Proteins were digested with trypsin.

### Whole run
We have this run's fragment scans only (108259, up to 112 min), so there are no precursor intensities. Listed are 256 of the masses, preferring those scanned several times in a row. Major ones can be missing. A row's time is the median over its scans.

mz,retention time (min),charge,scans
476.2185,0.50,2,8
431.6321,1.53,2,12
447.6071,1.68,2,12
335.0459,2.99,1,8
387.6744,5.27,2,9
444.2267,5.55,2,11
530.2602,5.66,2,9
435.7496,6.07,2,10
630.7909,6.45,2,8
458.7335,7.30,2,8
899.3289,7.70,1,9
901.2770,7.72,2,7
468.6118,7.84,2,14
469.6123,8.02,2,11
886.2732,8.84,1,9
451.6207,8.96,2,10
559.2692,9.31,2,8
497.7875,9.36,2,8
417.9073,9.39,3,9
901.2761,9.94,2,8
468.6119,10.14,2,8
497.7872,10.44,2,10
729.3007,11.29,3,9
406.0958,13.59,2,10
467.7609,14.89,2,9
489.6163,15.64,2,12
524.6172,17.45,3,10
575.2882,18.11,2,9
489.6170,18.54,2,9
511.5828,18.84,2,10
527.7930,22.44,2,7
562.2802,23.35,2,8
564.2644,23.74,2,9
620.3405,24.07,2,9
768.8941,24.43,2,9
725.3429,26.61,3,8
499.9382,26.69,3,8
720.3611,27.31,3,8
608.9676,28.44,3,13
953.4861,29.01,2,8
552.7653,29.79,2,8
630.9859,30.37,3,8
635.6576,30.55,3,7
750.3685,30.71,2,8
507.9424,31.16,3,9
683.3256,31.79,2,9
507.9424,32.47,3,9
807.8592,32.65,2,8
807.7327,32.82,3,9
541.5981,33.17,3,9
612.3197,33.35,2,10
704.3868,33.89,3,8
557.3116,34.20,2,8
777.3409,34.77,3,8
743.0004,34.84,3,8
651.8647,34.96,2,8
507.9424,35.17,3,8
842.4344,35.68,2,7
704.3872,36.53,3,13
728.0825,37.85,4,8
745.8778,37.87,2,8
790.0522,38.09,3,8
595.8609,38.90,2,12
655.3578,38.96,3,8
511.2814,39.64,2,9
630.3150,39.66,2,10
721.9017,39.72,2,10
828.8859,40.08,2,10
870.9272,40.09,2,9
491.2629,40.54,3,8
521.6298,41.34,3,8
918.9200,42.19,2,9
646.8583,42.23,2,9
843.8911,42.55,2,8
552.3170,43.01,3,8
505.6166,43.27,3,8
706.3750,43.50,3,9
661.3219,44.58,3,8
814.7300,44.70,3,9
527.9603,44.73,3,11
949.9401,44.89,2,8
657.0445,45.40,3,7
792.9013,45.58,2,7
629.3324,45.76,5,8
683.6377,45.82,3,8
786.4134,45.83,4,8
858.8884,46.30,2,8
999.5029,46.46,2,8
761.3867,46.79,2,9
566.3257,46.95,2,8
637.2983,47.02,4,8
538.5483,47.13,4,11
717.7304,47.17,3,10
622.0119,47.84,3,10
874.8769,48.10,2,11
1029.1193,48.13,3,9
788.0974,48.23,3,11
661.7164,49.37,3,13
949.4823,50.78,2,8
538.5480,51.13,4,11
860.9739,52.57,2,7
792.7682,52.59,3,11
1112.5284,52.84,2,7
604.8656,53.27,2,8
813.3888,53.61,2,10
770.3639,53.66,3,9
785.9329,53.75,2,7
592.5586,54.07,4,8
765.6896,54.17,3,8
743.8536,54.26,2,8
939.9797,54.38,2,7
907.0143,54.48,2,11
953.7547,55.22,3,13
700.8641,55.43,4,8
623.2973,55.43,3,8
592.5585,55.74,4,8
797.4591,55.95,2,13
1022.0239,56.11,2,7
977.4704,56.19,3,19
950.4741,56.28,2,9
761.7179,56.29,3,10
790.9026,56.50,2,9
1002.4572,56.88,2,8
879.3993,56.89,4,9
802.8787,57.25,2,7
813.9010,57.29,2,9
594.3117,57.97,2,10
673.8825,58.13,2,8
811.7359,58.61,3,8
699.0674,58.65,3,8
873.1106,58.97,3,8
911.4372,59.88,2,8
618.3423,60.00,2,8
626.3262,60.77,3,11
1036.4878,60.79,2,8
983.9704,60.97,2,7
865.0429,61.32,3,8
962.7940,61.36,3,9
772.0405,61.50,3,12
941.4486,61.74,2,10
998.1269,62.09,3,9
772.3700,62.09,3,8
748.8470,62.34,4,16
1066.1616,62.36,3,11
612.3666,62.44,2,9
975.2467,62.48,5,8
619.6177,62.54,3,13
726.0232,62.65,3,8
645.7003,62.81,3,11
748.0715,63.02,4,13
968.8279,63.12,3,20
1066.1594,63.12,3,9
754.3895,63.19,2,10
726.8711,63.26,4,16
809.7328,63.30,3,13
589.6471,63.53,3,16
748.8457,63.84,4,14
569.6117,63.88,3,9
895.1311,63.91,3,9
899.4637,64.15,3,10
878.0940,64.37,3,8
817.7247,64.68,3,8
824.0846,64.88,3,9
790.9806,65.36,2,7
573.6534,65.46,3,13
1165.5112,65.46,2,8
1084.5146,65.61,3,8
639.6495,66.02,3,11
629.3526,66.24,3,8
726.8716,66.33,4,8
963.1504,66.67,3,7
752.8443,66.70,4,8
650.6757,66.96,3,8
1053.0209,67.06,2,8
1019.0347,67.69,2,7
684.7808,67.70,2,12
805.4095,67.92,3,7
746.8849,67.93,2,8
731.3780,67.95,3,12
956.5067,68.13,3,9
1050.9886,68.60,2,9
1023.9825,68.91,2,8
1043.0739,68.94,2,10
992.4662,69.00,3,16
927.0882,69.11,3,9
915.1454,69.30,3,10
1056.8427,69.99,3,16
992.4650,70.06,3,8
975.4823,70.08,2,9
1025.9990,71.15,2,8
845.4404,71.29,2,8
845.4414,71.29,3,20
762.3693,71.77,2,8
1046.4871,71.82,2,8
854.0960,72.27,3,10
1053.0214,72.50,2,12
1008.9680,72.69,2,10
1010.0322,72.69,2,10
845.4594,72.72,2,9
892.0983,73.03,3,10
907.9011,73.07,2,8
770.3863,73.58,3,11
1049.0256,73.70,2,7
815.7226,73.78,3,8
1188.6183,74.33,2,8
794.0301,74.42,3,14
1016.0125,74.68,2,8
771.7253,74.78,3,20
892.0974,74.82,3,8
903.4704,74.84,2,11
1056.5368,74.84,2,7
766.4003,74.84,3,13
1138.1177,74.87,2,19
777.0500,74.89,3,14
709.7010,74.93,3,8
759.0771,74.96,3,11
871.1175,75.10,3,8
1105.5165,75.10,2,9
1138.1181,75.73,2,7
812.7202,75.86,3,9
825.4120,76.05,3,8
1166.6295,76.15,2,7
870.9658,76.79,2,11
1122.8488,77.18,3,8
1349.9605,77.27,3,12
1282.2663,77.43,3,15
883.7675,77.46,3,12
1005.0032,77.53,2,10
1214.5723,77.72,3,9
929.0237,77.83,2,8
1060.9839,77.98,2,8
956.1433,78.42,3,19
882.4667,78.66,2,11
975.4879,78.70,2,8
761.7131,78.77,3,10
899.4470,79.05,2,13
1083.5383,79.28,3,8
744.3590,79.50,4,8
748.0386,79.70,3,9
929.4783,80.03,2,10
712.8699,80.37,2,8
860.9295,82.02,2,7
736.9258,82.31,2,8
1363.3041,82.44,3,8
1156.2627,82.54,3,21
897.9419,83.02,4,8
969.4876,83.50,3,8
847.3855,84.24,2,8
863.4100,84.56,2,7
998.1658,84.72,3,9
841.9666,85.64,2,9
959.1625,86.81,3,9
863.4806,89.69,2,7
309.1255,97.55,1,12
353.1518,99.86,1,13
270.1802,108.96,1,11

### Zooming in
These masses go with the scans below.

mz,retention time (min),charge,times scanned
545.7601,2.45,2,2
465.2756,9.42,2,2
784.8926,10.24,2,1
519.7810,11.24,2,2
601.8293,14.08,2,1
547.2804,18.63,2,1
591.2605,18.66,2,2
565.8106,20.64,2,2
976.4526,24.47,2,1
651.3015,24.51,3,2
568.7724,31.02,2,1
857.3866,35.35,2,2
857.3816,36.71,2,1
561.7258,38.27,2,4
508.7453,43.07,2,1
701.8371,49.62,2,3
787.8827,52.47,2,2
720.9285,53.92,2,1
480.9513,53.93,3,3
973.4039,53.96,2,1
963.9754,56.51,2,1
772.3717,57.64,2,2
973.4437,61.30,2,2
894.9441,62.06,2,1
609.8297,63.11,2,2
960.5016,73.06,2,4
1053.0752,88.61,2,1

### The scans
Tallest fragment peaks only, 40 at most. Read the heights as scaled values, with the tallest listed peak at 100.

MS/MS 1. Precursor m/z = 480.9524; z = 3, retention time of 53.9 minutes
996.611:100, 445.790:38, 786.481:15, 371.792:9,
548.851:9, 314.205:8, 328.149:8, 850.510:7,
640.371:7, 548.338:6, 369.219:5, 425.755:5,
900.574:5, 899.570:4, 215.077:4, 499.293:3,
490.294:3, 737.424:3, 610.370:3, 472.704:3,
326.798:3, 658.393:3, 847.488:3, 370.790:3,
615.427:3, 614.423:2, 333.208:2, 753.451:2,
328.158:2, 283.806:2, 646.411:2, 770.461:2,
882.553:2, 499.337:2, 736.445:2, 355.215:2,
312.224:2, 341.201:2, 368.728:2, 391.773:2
Matches:
* MTLVPLGDRVVLK - high, 90%
Ion assignments:
312.224	internal-VVL
314.205	internal-TLV
490.294	y9-NH3(2+)
548.338	y10(2+)
614.423	y5
646.411	y12-H2O(2+)
786.481	y7
882.553	y8-NH3
899.570	y8
900.574	y8 iso1
996.611	y9

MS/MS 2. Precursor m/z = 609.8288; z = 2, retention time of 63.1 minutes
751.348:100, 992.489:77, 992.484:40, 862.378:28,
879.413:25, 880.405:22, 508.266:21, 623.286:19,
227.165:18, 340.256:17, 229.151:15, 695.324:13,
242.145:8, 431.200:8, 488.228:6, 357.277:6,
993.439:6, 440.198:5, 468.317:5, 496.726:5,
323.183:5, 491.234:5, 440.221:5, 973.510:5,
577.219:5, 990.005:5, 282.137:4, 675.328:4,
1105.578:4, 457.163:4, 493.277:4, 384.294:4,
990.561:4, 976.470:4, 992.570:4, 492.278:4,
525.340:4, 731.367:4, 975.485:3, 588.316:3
Matches:
* IILQGADWFR - very high, 99%
Ion assignments:
340.256	b3
431.200	y7-H2O(2+)
468.317	b4
491.234	y3-NH3
508.266	y3
525.340	b5
623.286	y4
751.348	y6
862.378	y7-NH3
879.413	y7
975.485	y8-NH3
992.489	y8
1105.578	y9

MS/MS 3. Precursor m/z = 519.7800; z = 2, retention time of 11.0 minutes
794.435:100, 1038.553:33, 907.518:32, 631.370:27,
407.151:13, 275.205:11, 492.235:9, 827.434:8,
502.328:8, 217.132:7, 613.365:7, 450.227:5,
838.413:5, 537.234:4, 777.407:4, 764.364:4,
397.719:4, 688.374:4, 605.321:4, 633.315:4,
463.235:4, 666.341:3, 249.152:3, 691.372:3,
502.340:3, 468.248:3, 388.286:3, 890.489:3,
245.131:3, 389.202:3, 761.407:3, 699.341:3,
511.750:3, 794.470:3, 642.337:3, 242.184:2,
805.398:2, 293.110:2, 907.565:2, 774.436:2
Matches:
* MLYENIKK - very high, 99%
Ion assignments:
217.132	a2
242.184	internal-IK
245.131	b2
275.205	y2
293.110	internal-YE
388.286	y3
389.202	y6-NH3(2+)
397.719	y6(2+)
407.151	internal-YEN
502.340	y4
537.234	b4
613.365	y5-H2O
631.370	y5
764.364	b6
777.407	y6-NH3
794.435	y6
890.489	y7-NH3
907.518	y7
1038.553	prec

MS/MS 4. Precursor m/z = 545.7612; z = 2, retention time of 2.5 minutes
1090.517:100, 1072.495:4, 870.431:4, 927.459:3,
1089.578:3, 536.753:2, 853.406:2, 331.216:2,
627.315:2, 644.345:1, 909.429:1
Matches:
* YGPESPERR - high, 90%
Ion assignments:
331.216	y2
536.753	prec-H2O(2+)
627.315	y5-NH3
644.345	y5
853.406	y7-NH3
870.431	y7
927.459	y8

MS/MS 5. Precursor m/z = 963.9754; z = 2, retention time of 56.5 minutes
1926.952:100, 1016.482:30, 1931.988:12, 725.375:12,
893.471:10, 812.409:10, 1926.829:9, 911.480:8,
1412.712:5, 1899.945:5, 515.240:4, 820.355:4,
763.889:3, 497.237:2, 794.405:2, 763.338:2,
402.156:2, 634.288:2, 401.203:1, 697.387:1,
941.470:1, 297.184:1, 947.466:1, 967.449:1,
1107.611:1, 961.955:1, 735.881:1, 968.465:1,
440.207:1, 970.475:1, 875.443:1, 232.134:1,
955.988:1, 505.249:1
Matches:
* ALDTGGPISVPVGEEC[Carbamidomethyl]LGR - very high, 99%
Ion assignments:
401.203	b4
440.207	b5-H2O
497.237	b6-H2O
505.249	y4
515.240	b6
634.288	y5
697.387	a8
725.375	b8
763.338	y6
763.889	y15(2+)
794.405	b9-H2O
812.409	b9
820.355	y7
893.471	b10-H2O
911.480	b10
1016.482	y9
1107.611	b12
1412.712	y13
1926.952	prec

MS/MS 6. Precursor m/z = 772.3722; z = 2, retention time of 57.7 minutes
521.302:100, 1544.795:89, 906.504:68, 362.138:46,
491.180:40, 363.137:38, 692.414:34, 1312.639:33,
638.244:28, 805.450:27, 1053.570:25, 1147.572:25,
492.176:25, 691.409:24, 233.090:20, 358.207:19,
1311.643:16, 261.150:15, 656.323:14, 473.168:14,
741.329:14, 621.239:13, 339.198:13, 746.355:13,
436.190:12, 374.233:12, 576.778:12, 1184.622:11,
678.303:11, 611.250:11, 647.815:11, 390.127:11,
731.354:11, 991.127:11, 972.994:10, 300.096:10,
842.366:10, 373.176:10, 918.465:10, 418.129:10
Matches:
* TMEEFTNGIFINK - very high, 99%
Ion assignments:
233.090	b2
261.150	y2
362.138	b3
374.233	y3
473.168	b4-H2O
491.180	b4
521.302	y4
638.244	b5
647.815	y11-NH3(2+)
656.323	y11(2+)
691.409	y6
805.450	y7
906.504	y8
1053.570	y9
1311.643	y11

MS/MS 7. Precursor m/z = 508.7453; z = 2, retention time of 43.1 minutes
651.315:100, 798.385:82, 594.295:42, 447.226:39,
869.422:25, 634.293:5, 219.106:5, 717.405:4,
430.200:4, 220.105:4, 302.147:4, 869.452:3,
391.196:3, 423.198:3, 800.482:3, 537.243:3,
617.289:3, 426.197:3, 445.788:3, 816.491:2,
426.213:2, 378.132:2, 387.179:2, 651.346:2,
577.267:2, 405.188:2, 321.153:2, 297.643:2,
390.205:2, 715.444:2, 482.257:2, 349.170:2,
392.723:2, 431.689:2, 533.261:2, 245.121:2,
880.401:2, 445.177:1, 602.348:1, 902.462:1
Matches:
* FAFGFGQSR - very high, 99%
Ion assignments:
245.121	y2-NH3
390.205	y3
405.188	b4-H2O
423.198	b4
426.213	y8-H2O(2+)
430.200	y4-NH3
447.226	y4
577.267	y5-NH3
594.295	y5
634.293	y6-NH3
651.315	y6
798.385	y7
869.422	y8

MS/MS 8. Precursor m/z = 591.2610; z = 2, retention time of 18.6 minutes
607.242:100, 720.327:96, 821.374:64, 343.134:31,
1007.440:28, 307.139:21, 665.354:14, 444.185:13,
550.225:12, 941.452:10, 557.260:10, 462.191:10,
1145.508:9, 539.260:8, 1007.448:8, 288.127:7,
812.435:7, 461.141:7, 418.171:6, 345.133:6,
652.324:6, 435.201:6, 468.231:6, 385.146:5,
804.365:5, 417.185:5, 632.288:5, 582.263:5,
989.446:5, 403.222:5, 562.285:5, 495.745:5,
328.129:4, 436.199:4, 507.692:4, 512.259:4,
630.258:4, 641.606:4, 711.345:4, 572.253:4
Matches:
* SSWTLGDQC[Carbamidomethyl]K - very high, 99%
Ion assignments:
307.139	y2
343.134	b3-H2O
417.185	y3-H2O
418.171	y3-NH3
435.201	y3
444.185	b4-H2O
461.141	internal-GDQC[Carbamidomethyl]
462.191	b4
550.225	y4
557.260	b5-H2O
582.263	prec-H2O(2+)
607.242	y5
632.288	b6
720.327	y6
821.374	y7
989.446	y8-H2O
1007.448	y8

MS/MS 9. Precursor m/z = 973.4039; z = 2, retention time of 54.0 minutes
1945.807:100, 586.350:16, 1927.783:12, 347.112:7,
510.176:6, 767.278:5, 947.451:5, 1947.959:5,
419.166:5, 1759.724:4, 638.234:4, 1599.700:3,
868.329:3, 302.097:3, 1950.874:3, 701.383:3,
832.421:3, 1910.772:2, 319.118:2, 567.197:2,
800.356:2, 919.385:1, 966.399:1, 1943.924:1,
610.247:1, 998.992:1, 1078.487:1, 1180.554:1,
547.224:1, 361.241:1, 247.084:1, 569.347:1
Matches:
* WC[Carbamidomethyl]YGAETMDMDPQTIK - very high, 99%
Ion assignments:
319.118	a2
347.112	b2
361.241	y3
510.176	b3
567.197	b4
586.350	y5
638.234	b5
701.383	y6
767.278	b6
800.356	y14(2+)
832.421	y7
868.329	b7
947.451	y8
1078.487	y9
1599.700	y14
1759.724	y15
1945.807	prec

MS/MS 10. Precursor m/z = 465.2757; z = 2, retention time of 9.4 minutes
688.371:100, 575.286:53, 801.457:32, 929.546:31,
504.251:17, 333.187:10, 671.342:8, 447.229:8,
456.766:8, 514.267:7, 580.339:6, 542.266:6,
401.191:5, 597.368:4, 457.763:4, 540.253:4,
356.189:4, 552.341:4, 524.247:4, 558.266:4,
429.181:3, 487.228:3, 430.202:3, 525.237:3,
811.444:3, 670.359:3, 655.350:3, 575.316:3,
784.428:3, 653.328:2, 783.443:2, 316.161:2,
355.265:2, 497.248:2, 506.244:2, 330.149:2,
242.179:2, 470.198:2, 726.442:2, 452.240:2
Matches:
* KIIAGNWK - very high, 99%
Ion assignments:
242.179	b2
316.161	y2-NH3
333.187	y2
355.265	b3
356.189	internal-IAGN
429.181	internal-AGNW
430.202	y3-NH3
447.229	y3
456.766	prec-NH3(2+)
487.228	y4-NH3
504.251	y4
558.266	y5-NH3
575.286	y5
580.339	b6-NH3
597.368	b6
671.342	y6-NH3
688.371	y6
783.443	b7
784.428	y7-NH3
801.457	y7
929.546	prec

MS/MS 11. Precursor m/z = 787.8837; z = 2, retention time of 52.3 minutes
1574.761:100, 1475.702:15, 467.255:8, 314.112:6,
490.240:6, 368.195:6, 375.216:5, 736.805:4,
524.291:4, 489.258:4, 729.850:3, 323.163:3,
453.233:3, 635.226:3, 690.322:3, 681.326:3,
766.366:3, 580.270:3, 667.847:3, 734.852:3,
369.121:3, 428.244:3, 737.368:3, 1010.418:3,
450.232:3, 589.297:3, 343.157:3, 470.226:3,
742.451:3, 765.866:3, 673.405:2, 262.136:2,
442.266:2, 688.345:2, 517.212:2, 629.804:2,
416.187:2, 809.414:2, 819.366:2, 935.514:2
Matches:
* VPGNVVENFEDIDK - high, 90%
Ion assignments:
262.136	y2
368.195	b4
450.232	b5-NH3
467.255	b5
681.326	y12-NH3(2+)
729.850	y13-NH3(2+)
766.366	y6
809.414	b8
1475.702	y13
1574.761	prec

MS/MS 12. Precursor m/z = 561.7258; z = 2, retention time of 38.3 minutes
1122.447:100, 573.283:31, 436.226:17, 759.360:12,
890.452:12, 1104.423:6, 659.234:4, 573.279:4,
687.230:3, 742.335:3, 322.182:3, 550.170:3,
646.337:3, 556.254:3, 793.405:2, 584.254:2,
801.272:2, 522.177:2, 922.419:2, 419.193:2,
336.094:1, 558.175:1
Matches:
* C[Pyro-carbamidomethyl]GYWHNFR - moderate, 75%
Ion assignments:
322.182	y2
336.094	a3
436.226	y3
522.177	a4
550.170	b4
556.254	y4-NH3
573.283	y4
659.234	a5
687.230	b5
742.335	y5-NH3
759.360	y5
801.272	b6
922.419	y6
1122.447	prec

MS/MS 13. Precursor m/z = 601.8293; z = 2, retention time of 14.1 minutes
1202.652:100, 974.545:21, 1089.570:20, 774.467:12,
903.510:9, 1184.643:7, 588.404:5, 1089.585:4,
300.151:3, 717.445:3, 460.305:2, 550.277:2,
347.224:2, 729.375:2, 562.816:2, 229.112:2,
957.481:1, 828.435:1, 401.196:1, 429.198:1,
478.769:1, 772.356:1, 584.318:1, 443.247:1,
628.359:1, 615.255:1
Matches:
* LDAEGEKLTVK - very high, 99%
Ion assignments:
300.151	b3
347.224	y3
429.198	b4
443.247	y8-H2O(2+)
460.305	y4
478.769	y9-H2O(2+)
588.404	y5
615.255	b6
717.445	y6
774.467	y7
903.510	y8
957.481	b9
974.545	y9
1089.585	y10
1202.652	prec

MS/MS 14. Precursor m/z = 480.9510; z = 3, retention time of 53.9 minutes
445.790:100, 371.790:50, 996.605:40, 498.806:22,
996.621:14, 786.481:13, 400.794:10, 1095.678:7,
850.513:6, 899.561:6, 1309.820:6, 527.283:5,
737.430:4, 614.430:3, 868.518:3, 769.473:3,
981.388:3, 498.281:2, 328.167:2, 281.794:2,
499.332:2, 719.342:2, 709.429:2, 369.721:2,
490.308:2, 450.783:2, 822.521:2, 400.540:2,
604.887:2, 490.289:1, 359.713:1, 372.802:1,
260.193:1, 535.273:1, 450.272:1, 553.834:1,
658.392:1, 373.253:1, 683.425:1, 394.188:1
Same precursor as scan 1 and at about the same time. Shared peaks include that scan's y5, y7, y8 and y9.
Matches:
* MTLVPLGDRVVLK - very high, 99%
Ion assignments:
260.193	y2
328.167	b3-H2O
490.308	y9-NH3(2+)
498.806	y9(2+)
604.887	y11(2+)
614.430	y5
786.481	y7
899.561	y8
996.621	y9
1095.678	y10
1309.820	y12

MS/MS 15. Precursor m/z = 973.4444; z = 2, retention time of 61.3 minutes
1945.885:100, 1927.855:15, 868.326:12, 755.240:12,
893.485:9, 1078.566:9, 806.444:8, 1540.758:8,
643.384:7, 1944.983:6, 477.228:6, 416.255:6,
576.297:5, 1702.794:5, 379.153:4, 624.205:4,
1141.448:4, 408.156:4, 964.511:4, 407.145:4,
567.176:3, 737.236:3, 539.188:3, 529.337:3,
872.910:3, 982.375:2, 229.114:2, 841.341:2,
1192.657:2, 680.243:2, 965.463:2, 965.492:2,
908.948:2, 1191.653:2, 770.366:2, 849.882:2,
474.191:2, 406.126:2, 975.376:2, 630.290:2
Matches:
* GDAYC[Carbamidomethyl]GMLNASYNLQLR - very high, 99%
Ion assignments:
407.145	b4
416.255	y3
529.337	y4
539.188	a5
567.176	b5
624.205	b6
643.384	y5
737.236	b7-H2O
755.240	b7
770.366	y13(2+)
806.444	y6
868.326	b8
893.485	y7
964.511	y8
982.375	b9
1078.566	y9
1191.653	y10
1192.657	y10 iso1
1702.794	y14
1945.885	prec

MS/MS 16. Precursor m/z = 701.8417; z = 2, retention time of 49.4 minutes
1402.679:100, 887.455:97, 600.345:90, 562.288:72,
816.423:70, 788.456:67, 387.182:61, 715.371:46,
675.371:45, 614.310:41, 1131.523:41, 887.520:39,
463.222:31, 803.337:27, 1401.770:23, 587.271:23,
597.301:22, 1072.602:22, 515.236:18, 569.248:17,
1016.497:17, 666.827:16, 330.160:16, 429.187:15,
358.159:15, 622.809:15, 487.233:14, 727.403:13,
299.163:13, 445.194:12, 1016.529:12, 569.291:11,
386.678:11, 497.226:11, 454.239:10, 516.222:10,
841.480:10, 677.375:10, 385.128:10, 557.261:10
Matches:
* ASLDEATDPWGIK - very high, 99%
Ion assignments:
358.159	internal-LDE
387.182	b4
454.239	internal-PWGI
516.222	b5
557.261	y10-H2O(2+)
569.248	b6-H2O
587.271	b6
600.345	y5
622.809	y11(2+)
715.371	y6
803.337	b8
816.423	y7
887.455	y8
1016.497	y9
1131.523	y10
1402.679	prec

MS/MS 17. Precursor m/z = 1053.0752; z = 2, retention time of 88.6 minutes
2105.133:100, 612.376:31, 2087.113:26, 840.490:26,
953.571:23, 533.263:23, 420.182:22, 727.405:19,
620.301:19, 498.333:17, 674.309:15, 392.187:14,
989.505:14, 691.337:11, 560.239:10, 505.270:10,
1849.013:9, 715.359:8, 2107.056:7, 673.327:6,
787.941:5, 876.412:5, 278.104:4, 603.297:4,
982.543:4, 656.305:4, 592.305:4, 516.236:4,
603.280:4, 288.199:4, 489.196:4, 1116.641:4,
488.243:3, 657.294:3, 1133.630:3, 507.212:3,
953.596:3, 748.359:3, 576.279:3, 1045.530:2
Matches:
* AANYLSAGQLYLLDNPLLR - very high, 99%
Ion assignments:
288.199	y2
392.187	a4
420.182	b4
498.333	y4
505.270	a5
516.236	b5-NH3
533.263	b5
592.305	a6
603.280	b6-NH3
612.376	y5
620.301	b6
673.327	b7-H2O
674.309	b7-NH3
691.337	b7
727.405	y6
748.359	b8
840.490	y7
876.412	b9
953.571	y8
989.505	b10
1116.641	y9
1849.013	y16
2105.133	prec

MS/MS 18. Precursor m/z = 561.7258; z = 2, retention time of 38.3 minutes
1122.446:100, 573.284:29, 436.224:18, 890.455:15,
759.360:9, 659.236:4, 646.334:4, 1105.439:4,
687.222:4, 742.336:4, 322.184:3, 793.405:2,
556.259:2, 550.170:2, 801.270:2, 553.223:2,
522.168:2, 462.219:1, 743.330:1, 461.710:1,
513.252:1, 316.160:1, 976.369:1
Matches:
* C[Pyro-carbamidomethyl]GYWHNFR - moderate, 75%
Ion assignments:
322.184	y2
436.224	y3
461.710	y6(2+)
550.170	b4
556.259	y4-NH3
573.284	y4
659.236	a5
687.222	b5
742.336	y5-NH3
759.360	y5
801.270	b6
1122.446	prec

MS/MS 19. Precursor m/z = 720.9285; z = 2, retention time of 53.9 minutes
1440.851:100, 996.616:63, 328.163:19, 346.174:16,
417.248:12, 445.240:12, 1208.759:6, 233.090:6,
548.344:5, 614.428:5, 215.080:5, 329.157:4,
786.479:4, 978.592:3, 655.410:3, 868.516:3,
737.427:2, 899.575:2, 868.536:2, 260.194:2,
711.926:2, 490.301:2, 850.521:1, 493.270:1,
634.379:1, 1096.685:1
The same neutral mass as scan 1, at another charge and at about the same time. The peaks in common include that scan's y5, y7, y8, y9 and y10(2+).
Matches:
* MTLVPLGDRVVLK - very high, 99%
Ion assignments:
215.080	b2-H2O
233.090	b2
260.194	y2
328.163	b3-H2O
346.174	b3
417.248	a4
445.240	b4
490.301	y9-NH3(2+)
548.344	y10(2+)
614.428	y5
655.410	y12(2+)
711.926	prec-H2O(2+)
786.479	y7
899.575	y8
978.592	y9-H2O
996.616	y9
1208.759	y11
1440.851	prec

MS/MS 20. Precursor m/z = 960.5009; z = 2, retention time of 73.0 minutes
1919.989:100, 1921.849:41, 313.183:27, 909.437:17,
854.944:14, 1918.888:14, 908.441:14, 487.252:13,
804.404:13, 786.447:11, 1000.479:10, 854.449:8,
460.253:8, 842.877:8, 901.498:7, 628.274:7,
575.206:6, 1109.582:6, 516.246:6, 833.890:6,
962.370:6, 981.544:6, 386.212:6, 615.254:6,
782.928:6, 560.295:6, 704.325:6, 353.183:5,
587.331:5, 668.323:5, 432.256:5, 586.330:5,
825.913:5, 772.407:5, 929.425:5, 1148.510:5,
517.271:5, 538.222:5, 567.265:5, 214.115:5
Matches:
* NVVFGGEGLFNTVVTGPGR - high, 90%
Ion assignments:
214.115	b2
313.183	b3
386.212	y4
432.256	a4
460.253	b4
487.252	y5
517.271	b5
586.330	y6
786.447	y8
804.404	y16(2+)
1919.989	prec

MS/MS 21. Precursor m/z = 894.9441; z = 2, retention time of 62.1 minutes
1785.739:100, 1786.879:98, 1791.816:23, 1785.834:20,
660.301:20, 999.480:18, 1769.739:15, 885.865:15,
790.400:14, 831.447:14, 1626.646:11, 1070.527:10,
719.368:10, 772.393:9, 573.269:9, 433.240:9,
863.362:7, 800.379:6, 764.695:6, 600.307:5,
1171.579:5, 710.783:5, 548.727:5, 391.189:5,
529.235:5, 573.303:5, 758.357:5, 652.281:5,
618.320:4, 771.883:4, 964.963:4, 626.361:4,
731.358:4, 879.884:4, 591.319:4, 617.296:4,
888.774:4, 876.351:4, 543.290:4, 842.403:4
Matches:
* FTLAGQTAPEISPWDR - high, 90%
Ion assignments:
433.240	b4
573.269	y4
600.307	b6-H2O
618.320	b6
660.301	y5
719.368	b7
772.393	b8-H2O
790.400	b8
999.480	y8
1070.527	y9
1171.579	y10

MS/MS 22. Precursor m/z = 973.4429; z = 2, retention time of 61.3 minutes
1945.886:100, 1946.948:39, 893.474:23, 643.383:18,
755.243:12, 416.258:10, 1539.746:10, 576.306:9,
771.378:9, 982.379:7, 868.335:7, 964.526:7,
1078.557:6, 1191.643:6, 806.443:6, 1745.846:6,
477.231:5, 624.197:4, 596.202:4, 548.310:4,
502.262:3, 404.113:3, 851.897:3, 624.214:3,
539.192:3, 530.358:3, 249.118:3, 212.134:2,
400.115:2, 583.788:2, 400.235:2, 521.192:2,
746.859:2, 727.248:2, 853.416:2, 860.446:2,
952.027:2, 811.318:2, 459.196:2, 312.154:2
Same precursor as scan 15 and at about the same time. The peaks in common include that scan's b9, y3, y5, y6, y7, y8, y9 and y10.
Matches:
* GDAYC[Carbamidomethyl]GMLNASYNLQLR - very high, 99%
Ion assignments:
416.258	y3
624.214	b6
643.383	y5
727.248	a7
755.243	b7
806.443	y6
851.897	y14(2+)
868.335	b8
893.474	y7
964.526	y8
982.379	b9
1078.557	y9
1191.643	y10
1539.746	y13
1945.886	prec

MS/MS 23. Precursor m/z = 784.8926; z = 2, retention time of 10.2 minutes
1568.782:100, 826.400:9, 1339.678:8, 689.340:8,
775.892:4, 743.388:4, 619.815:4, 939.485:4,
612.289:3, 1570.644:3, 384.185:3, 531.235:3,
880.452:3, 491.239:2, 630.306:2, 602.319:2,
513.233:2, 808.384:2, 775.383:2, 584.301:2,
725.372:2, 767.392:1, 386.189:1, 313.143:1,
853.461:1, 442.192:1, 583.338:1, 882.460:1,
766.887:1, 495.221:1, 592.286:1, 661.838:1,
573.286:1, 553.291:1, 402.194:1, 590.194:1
Matches:
* GTATAEVLHPTSQEK - very high, 99%
Ion assignments:
313.143	b4-H2O
384.185	b5-H2O
402.194	b5
491.239	y4
513.233	b6-H2O
531.235	b6
584.301	y10(2+)
592.286	y5
612.289	b7-H2O
619.815	y11(2+)
630.306	b7
661.838	y12-NH3(2+)
689.340	y6
725.372	b8-H2O
743.388	b8
775.892	prec-H2O(2+)
808.384	y7-H2O
826.400	y7
880.452	b9
939.485	y8
1339.678	y12
1568.782	prec

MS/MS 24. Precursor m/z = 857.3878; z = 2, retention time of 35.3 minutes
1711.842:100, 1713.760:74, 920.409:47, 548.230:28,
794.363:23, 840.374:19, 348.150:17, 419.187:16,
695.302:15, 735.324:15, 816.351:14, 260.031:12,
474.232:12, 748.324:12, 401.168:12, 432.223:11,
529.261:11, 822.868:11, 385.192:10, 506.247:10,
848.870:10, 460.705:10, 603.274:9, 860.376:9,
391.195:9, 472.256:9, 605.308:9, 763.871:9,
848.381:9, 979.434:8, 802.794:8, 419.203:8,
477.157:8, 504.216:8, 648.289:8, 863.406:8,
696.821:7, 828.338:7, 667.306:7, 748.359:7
Matches:
* AFEAEFVGQSETENR - very high, 99%
Ion assignments:
348.150	b3
391.195	a4
401.168	y3-NH3
419.187	b4
432.223	internal-FVGQ
460.705	y8(2+)
548.230	b5
648.289	y5
667.306	a6
695.302	b6
735.324	y6
748.324	y13(2+)
794.363	b7
848.381	prec-H2O(2+)
848.870	prec-NH3(2+)
920.409	y8
979.434	b9
1713.760	prec

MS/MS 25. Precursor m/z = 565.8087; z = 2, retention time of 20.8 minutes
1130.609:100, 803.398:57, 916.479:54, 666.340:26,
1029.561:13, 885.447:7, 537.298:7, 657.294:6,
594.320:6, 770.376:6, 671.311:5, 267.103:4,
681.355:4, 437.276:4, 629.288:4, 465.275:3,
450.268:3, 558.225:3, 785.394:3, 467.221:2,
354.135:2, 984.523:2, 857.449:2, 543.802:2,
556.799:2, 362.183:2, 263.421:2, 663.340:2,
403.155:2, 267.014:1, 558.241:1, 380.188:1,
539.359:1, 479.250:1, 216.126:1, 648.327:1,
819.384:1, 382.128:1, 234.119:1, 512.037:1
Matches:
* TIIHESFGVK - very high, 99%
Ion assignments:
354.135	internal-HES
380.188	internal-IHE
450.268	y4
465.275	b4
467.221	internal-IHES
537.298	y5
556.799	prec-H2O(2+)
594.320	b5
648.327	y6-H2O
663.340	b6-H2O
666.340	y6
681.355	b6
785.394	y7-H2O
803.398	y7
857.449	a8
885.447	b8
916.479	y8
984.523	b9
1029.561	y9
1130.609	prec

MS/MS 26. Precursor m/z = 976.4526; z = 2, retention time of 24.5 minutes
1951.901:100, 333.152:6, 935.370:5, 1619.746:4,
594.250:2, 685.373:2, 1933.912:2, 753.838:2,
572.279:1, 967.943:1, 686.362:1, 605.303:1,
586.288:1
Matches:
* NAFIGTVEGKPEDTAC[Carbamidomethyl]DK - low, 60%
Ion assignments:
333.152	b3
586.288	b6-H2O
594.250	y5
753.838	y14(2+)
935.370	y8
967.943	prec-NH3(2+)
1619.746	y15
1951.901	prec

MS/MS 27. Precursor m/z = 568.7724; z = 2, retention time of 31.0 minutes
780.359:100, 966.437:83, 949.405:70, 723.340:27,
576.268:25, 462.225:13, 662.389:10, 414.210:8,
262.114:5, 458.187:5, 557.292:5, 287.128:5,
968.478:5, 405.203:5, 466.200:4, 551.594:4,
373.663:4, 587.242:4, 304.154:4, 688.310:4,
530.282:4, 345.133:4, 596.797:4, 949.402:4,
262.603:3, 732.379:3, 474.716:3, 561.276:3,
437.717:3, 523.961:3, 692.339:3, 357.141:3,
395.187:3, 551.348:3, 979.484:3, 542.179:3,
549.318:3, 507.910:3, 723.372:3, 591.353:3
Matches:
* AVWGFNGTER - very high, 99%
Ion assignments:
262.114	internal-FN
287.128	y2-NH3
304.154	y2
405.203	y3
414.210	b4
462.225	y4
474.716	y8-H2O(2+)
561.276	b5
576.268	y5
723.340	y6
780.359	y7
949.405	y8-NH3
966.437	y8

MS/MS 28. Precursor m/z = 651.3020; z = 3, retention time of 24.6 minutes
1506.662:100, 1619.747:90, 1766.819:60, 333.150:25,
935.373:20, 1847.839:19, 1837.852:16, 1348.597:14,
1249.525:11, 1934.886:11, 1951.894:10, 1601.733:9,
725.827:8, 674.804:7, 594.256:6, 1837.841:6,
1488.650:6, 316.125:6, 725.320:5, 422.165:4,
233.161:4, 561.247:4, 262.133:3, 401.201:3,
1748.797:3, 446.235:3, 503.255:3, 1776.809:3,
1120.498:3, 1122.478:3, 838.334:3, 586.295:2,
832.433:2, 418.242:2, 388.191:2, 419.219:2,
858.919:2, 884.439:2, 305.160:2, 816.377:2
Matches:
* NAFIGTVEGKPEDTAC[Carbamidomethyl]DK - very high, 99%
Ion assignments:
262.133	y2
305.160	a3
316.125	b3-NH3
333.150	b3
418.242	a4
422.165	y3
446.235	b4
503.255	b5
586.295	b6-H2O
594.256	y5
674.804	y12(2+)
725.320	y13(2+)
725.827	y13(2+) iso1
832.433	b8
838.334	y7
935.373	y8
1120.498	y10
1249.525	y11
1348.597	y12
1488.650	y14-H2O
1506.662	y14
1601.733	y15-H2O
1619.747	y15
1748.797	y16-H2O
1766.819	y16
1837.852	y17
1951.894	prec

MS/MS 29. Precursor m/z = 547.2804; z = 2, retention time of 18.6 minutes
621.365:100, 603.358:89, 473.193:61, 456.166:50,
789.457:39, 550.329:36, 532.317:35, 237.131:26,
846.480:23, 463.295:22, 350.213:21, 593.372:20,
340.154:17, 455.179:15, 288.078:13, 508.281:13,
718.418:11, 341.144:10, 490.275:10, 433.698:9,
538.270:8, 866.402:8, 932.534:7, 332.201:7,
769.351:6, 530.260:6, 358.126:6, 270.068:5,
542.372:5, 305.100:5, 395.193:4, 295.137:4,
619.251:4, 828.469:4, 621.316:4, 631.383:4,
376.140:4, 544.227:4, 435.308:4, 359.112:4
Matches:
* HVIISAPAGND - very high, 99%
Ion assignments:
237.131	b2
288.078	y3-NH3
305.100	y3
332.201	b3-H2O
340.154	internal-PAGN
350.213	b3
358.126	y4-H2O
359.112	y4-NH3
376.140	y4
455.179	y5-H2O
456.166	y5-NH3
463.295	b4
473.193	y5
532.317	b5-H2O
538.270	prec-H2O(2+)
544.227	y6
550.329	b5
593.372	a6
603.358	b6-H2O
621.365	b6
718.418	b7
789.457	b8
828.469	b9-H2O
846.480	b9

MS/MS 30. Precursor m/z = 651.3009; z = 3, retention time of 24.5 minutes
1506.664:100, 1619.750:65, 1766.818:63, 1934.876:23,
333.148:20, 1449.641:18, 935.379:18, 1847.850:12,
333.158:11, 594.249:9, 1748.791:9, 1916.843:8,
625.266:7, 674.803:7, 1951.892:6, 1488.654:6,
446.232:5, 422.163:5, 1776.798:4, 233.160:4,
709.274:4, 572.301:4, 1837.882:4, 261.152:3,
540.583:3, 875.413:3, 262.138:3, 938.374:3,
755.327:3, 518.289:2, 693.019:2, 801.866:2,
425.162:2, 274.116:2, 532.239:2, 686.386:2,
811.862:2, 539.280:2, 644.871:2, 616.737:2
The same precursor as scan 28 and at about the same time. Shared peaks include scan 28's y3, y5, y8, y12(2+), y14, y15, y16 and y17.
Matches:
* NAFIGTVEGKPEDTAC[Carbamidomethyl]DK - very high, 99%
Ion assignments:
262.138	y2
333.158	b3
422.163	y3
446.232	b4
532.239	y9(2+)
594.249	y5
625.266	y11(2+)
674.803	y12(2+)
709.274	y6
801.866	y15-NH3(2+)
875.413	y16-NH3(2+)
935.379	y8
1449.641	y13
1488.654	y14-H2O
1506.664	y14
1619.750	y15
1748.791	y16-H2O
1766.818	y16
1837.882	y17
1951.892	prec

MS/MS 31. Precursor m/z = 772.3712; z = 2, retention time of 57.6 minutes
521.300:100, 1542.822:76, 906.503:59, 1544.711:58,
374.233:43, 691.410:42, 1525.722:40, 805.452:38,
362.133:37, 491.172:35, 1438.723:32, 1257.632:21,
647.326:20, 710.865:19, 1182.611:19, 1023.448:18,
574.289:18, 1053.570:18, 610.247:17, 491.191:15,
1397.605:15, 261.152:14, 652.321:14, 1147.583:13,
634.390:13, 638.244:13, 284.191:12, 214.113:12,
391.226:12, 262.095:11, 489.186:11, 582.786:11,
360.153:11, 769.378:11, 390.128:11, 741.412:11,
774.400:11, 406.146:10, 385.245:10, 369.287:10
The same precursor as scan 6 and at about the same time. The peaks in common include that scan's b5, y2, y3, y4, y6, y7, y8 and y9.
Matches:
* TMEEFTNGIFINK - very high, 99%
Ion assignments:
261.152	y2
362.133	b3
374.233	y3
390.128	internal-MEE
491.172	b4
521.300	y4
610.247	a5
634.390	y5
638.244	b5
647.326	y11-H2O(2+)
691.410	y6
805.452	y7
906.503	y8
1023.448	b9
1053.570	y9
1182.611	y10
1397.605	b12

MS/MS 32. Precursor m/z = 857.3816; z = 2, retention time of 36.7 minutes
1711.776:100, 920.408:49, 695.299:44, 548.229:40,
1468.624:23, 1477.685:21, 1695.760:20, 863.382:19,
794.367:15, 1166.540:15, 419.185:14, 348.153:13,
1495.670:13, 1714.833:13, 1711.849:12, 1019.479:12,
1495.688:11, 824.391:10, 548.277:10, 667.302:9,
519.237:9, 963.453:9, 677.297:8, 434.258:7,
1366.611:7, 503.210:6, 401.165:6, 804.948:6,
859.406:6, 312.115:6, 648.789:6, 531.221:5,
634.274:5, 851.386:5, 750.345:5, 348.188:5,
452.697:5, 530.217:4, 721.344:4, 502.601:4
The same precursor as scan 24. The peaks in common include scan 24's b3, b4, b5, b6, b7 and y8.
Matches:
* AFEAEFVGQSETENR - very high, 99%
Ion assignments:
348.153	b3
419.185	b4
530.217	b5-H2O
548.229	b5
667.302	a6
677.297	b6-H2O
695.299	b6
794.367	b7
851.386	b8
863.382	y7
920.408	y8
1019.479	y9
1166.540	y10
1366.611	y12
1495.670	y13

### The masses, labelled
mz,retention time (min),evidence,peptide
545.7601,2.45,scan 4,YGPESPERR
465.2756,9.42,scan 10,KIIAGNWK
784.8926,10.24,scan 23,GTATAEVLHPTSQEK
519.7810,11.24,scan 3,MLYENIKK
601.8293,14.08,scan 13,LDAEGEKLTVK
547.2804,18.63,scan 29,HVIISAPAGND
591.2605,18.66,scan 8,SSWTLGDQC[Carbamidomethyl]K
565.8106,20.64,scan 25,TIIHESFGVK
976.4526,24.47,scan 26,NAFIGTVEGKPEDTAC[Carbamidomethyl]DK (uncertain)
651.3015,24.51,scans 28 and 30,NAFIGTVEGKPEDTAC[Carbamidomethyl]DK
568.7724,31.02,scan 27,AVWGFNGTER
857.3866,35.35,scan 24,AFEAEFVGQSETENR
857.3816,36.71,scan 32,AFEAEFVGQSETENR
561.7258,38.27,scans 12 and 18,C[Pyro-carbamidomethyl]GYWHNFR (uncertain)
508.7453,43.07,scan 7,FAFGFGQSR
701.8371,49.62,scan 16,ASLDEATDPWGIK
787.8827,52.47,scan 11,VPGNVVENFEDIDK
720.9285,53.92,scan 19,MTLVPLGDRVVLK
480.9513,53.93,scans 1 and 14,MTLVPLGDRVVLK
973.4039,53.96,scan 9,WC[Carbamidomethyl]YGAETMDMDPQTIK
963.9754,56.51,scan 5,ALDTGGPISVPVGEEC[Carbamidomethyl]LGR
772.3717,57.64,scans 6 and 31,TMEEFTNGIFINK
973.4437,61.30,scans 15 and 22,GDAYC[Carbamidomethyl]GMLNASYNLQLR
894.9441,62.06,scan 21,FTLAGQTAPEISPWDR
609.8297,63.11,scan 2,IILQGADWFR
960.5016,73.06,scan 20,NVVFGGEGLFNTVVTGPGR
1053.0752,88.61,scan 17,AANYLSAGQLYLLDNPLLR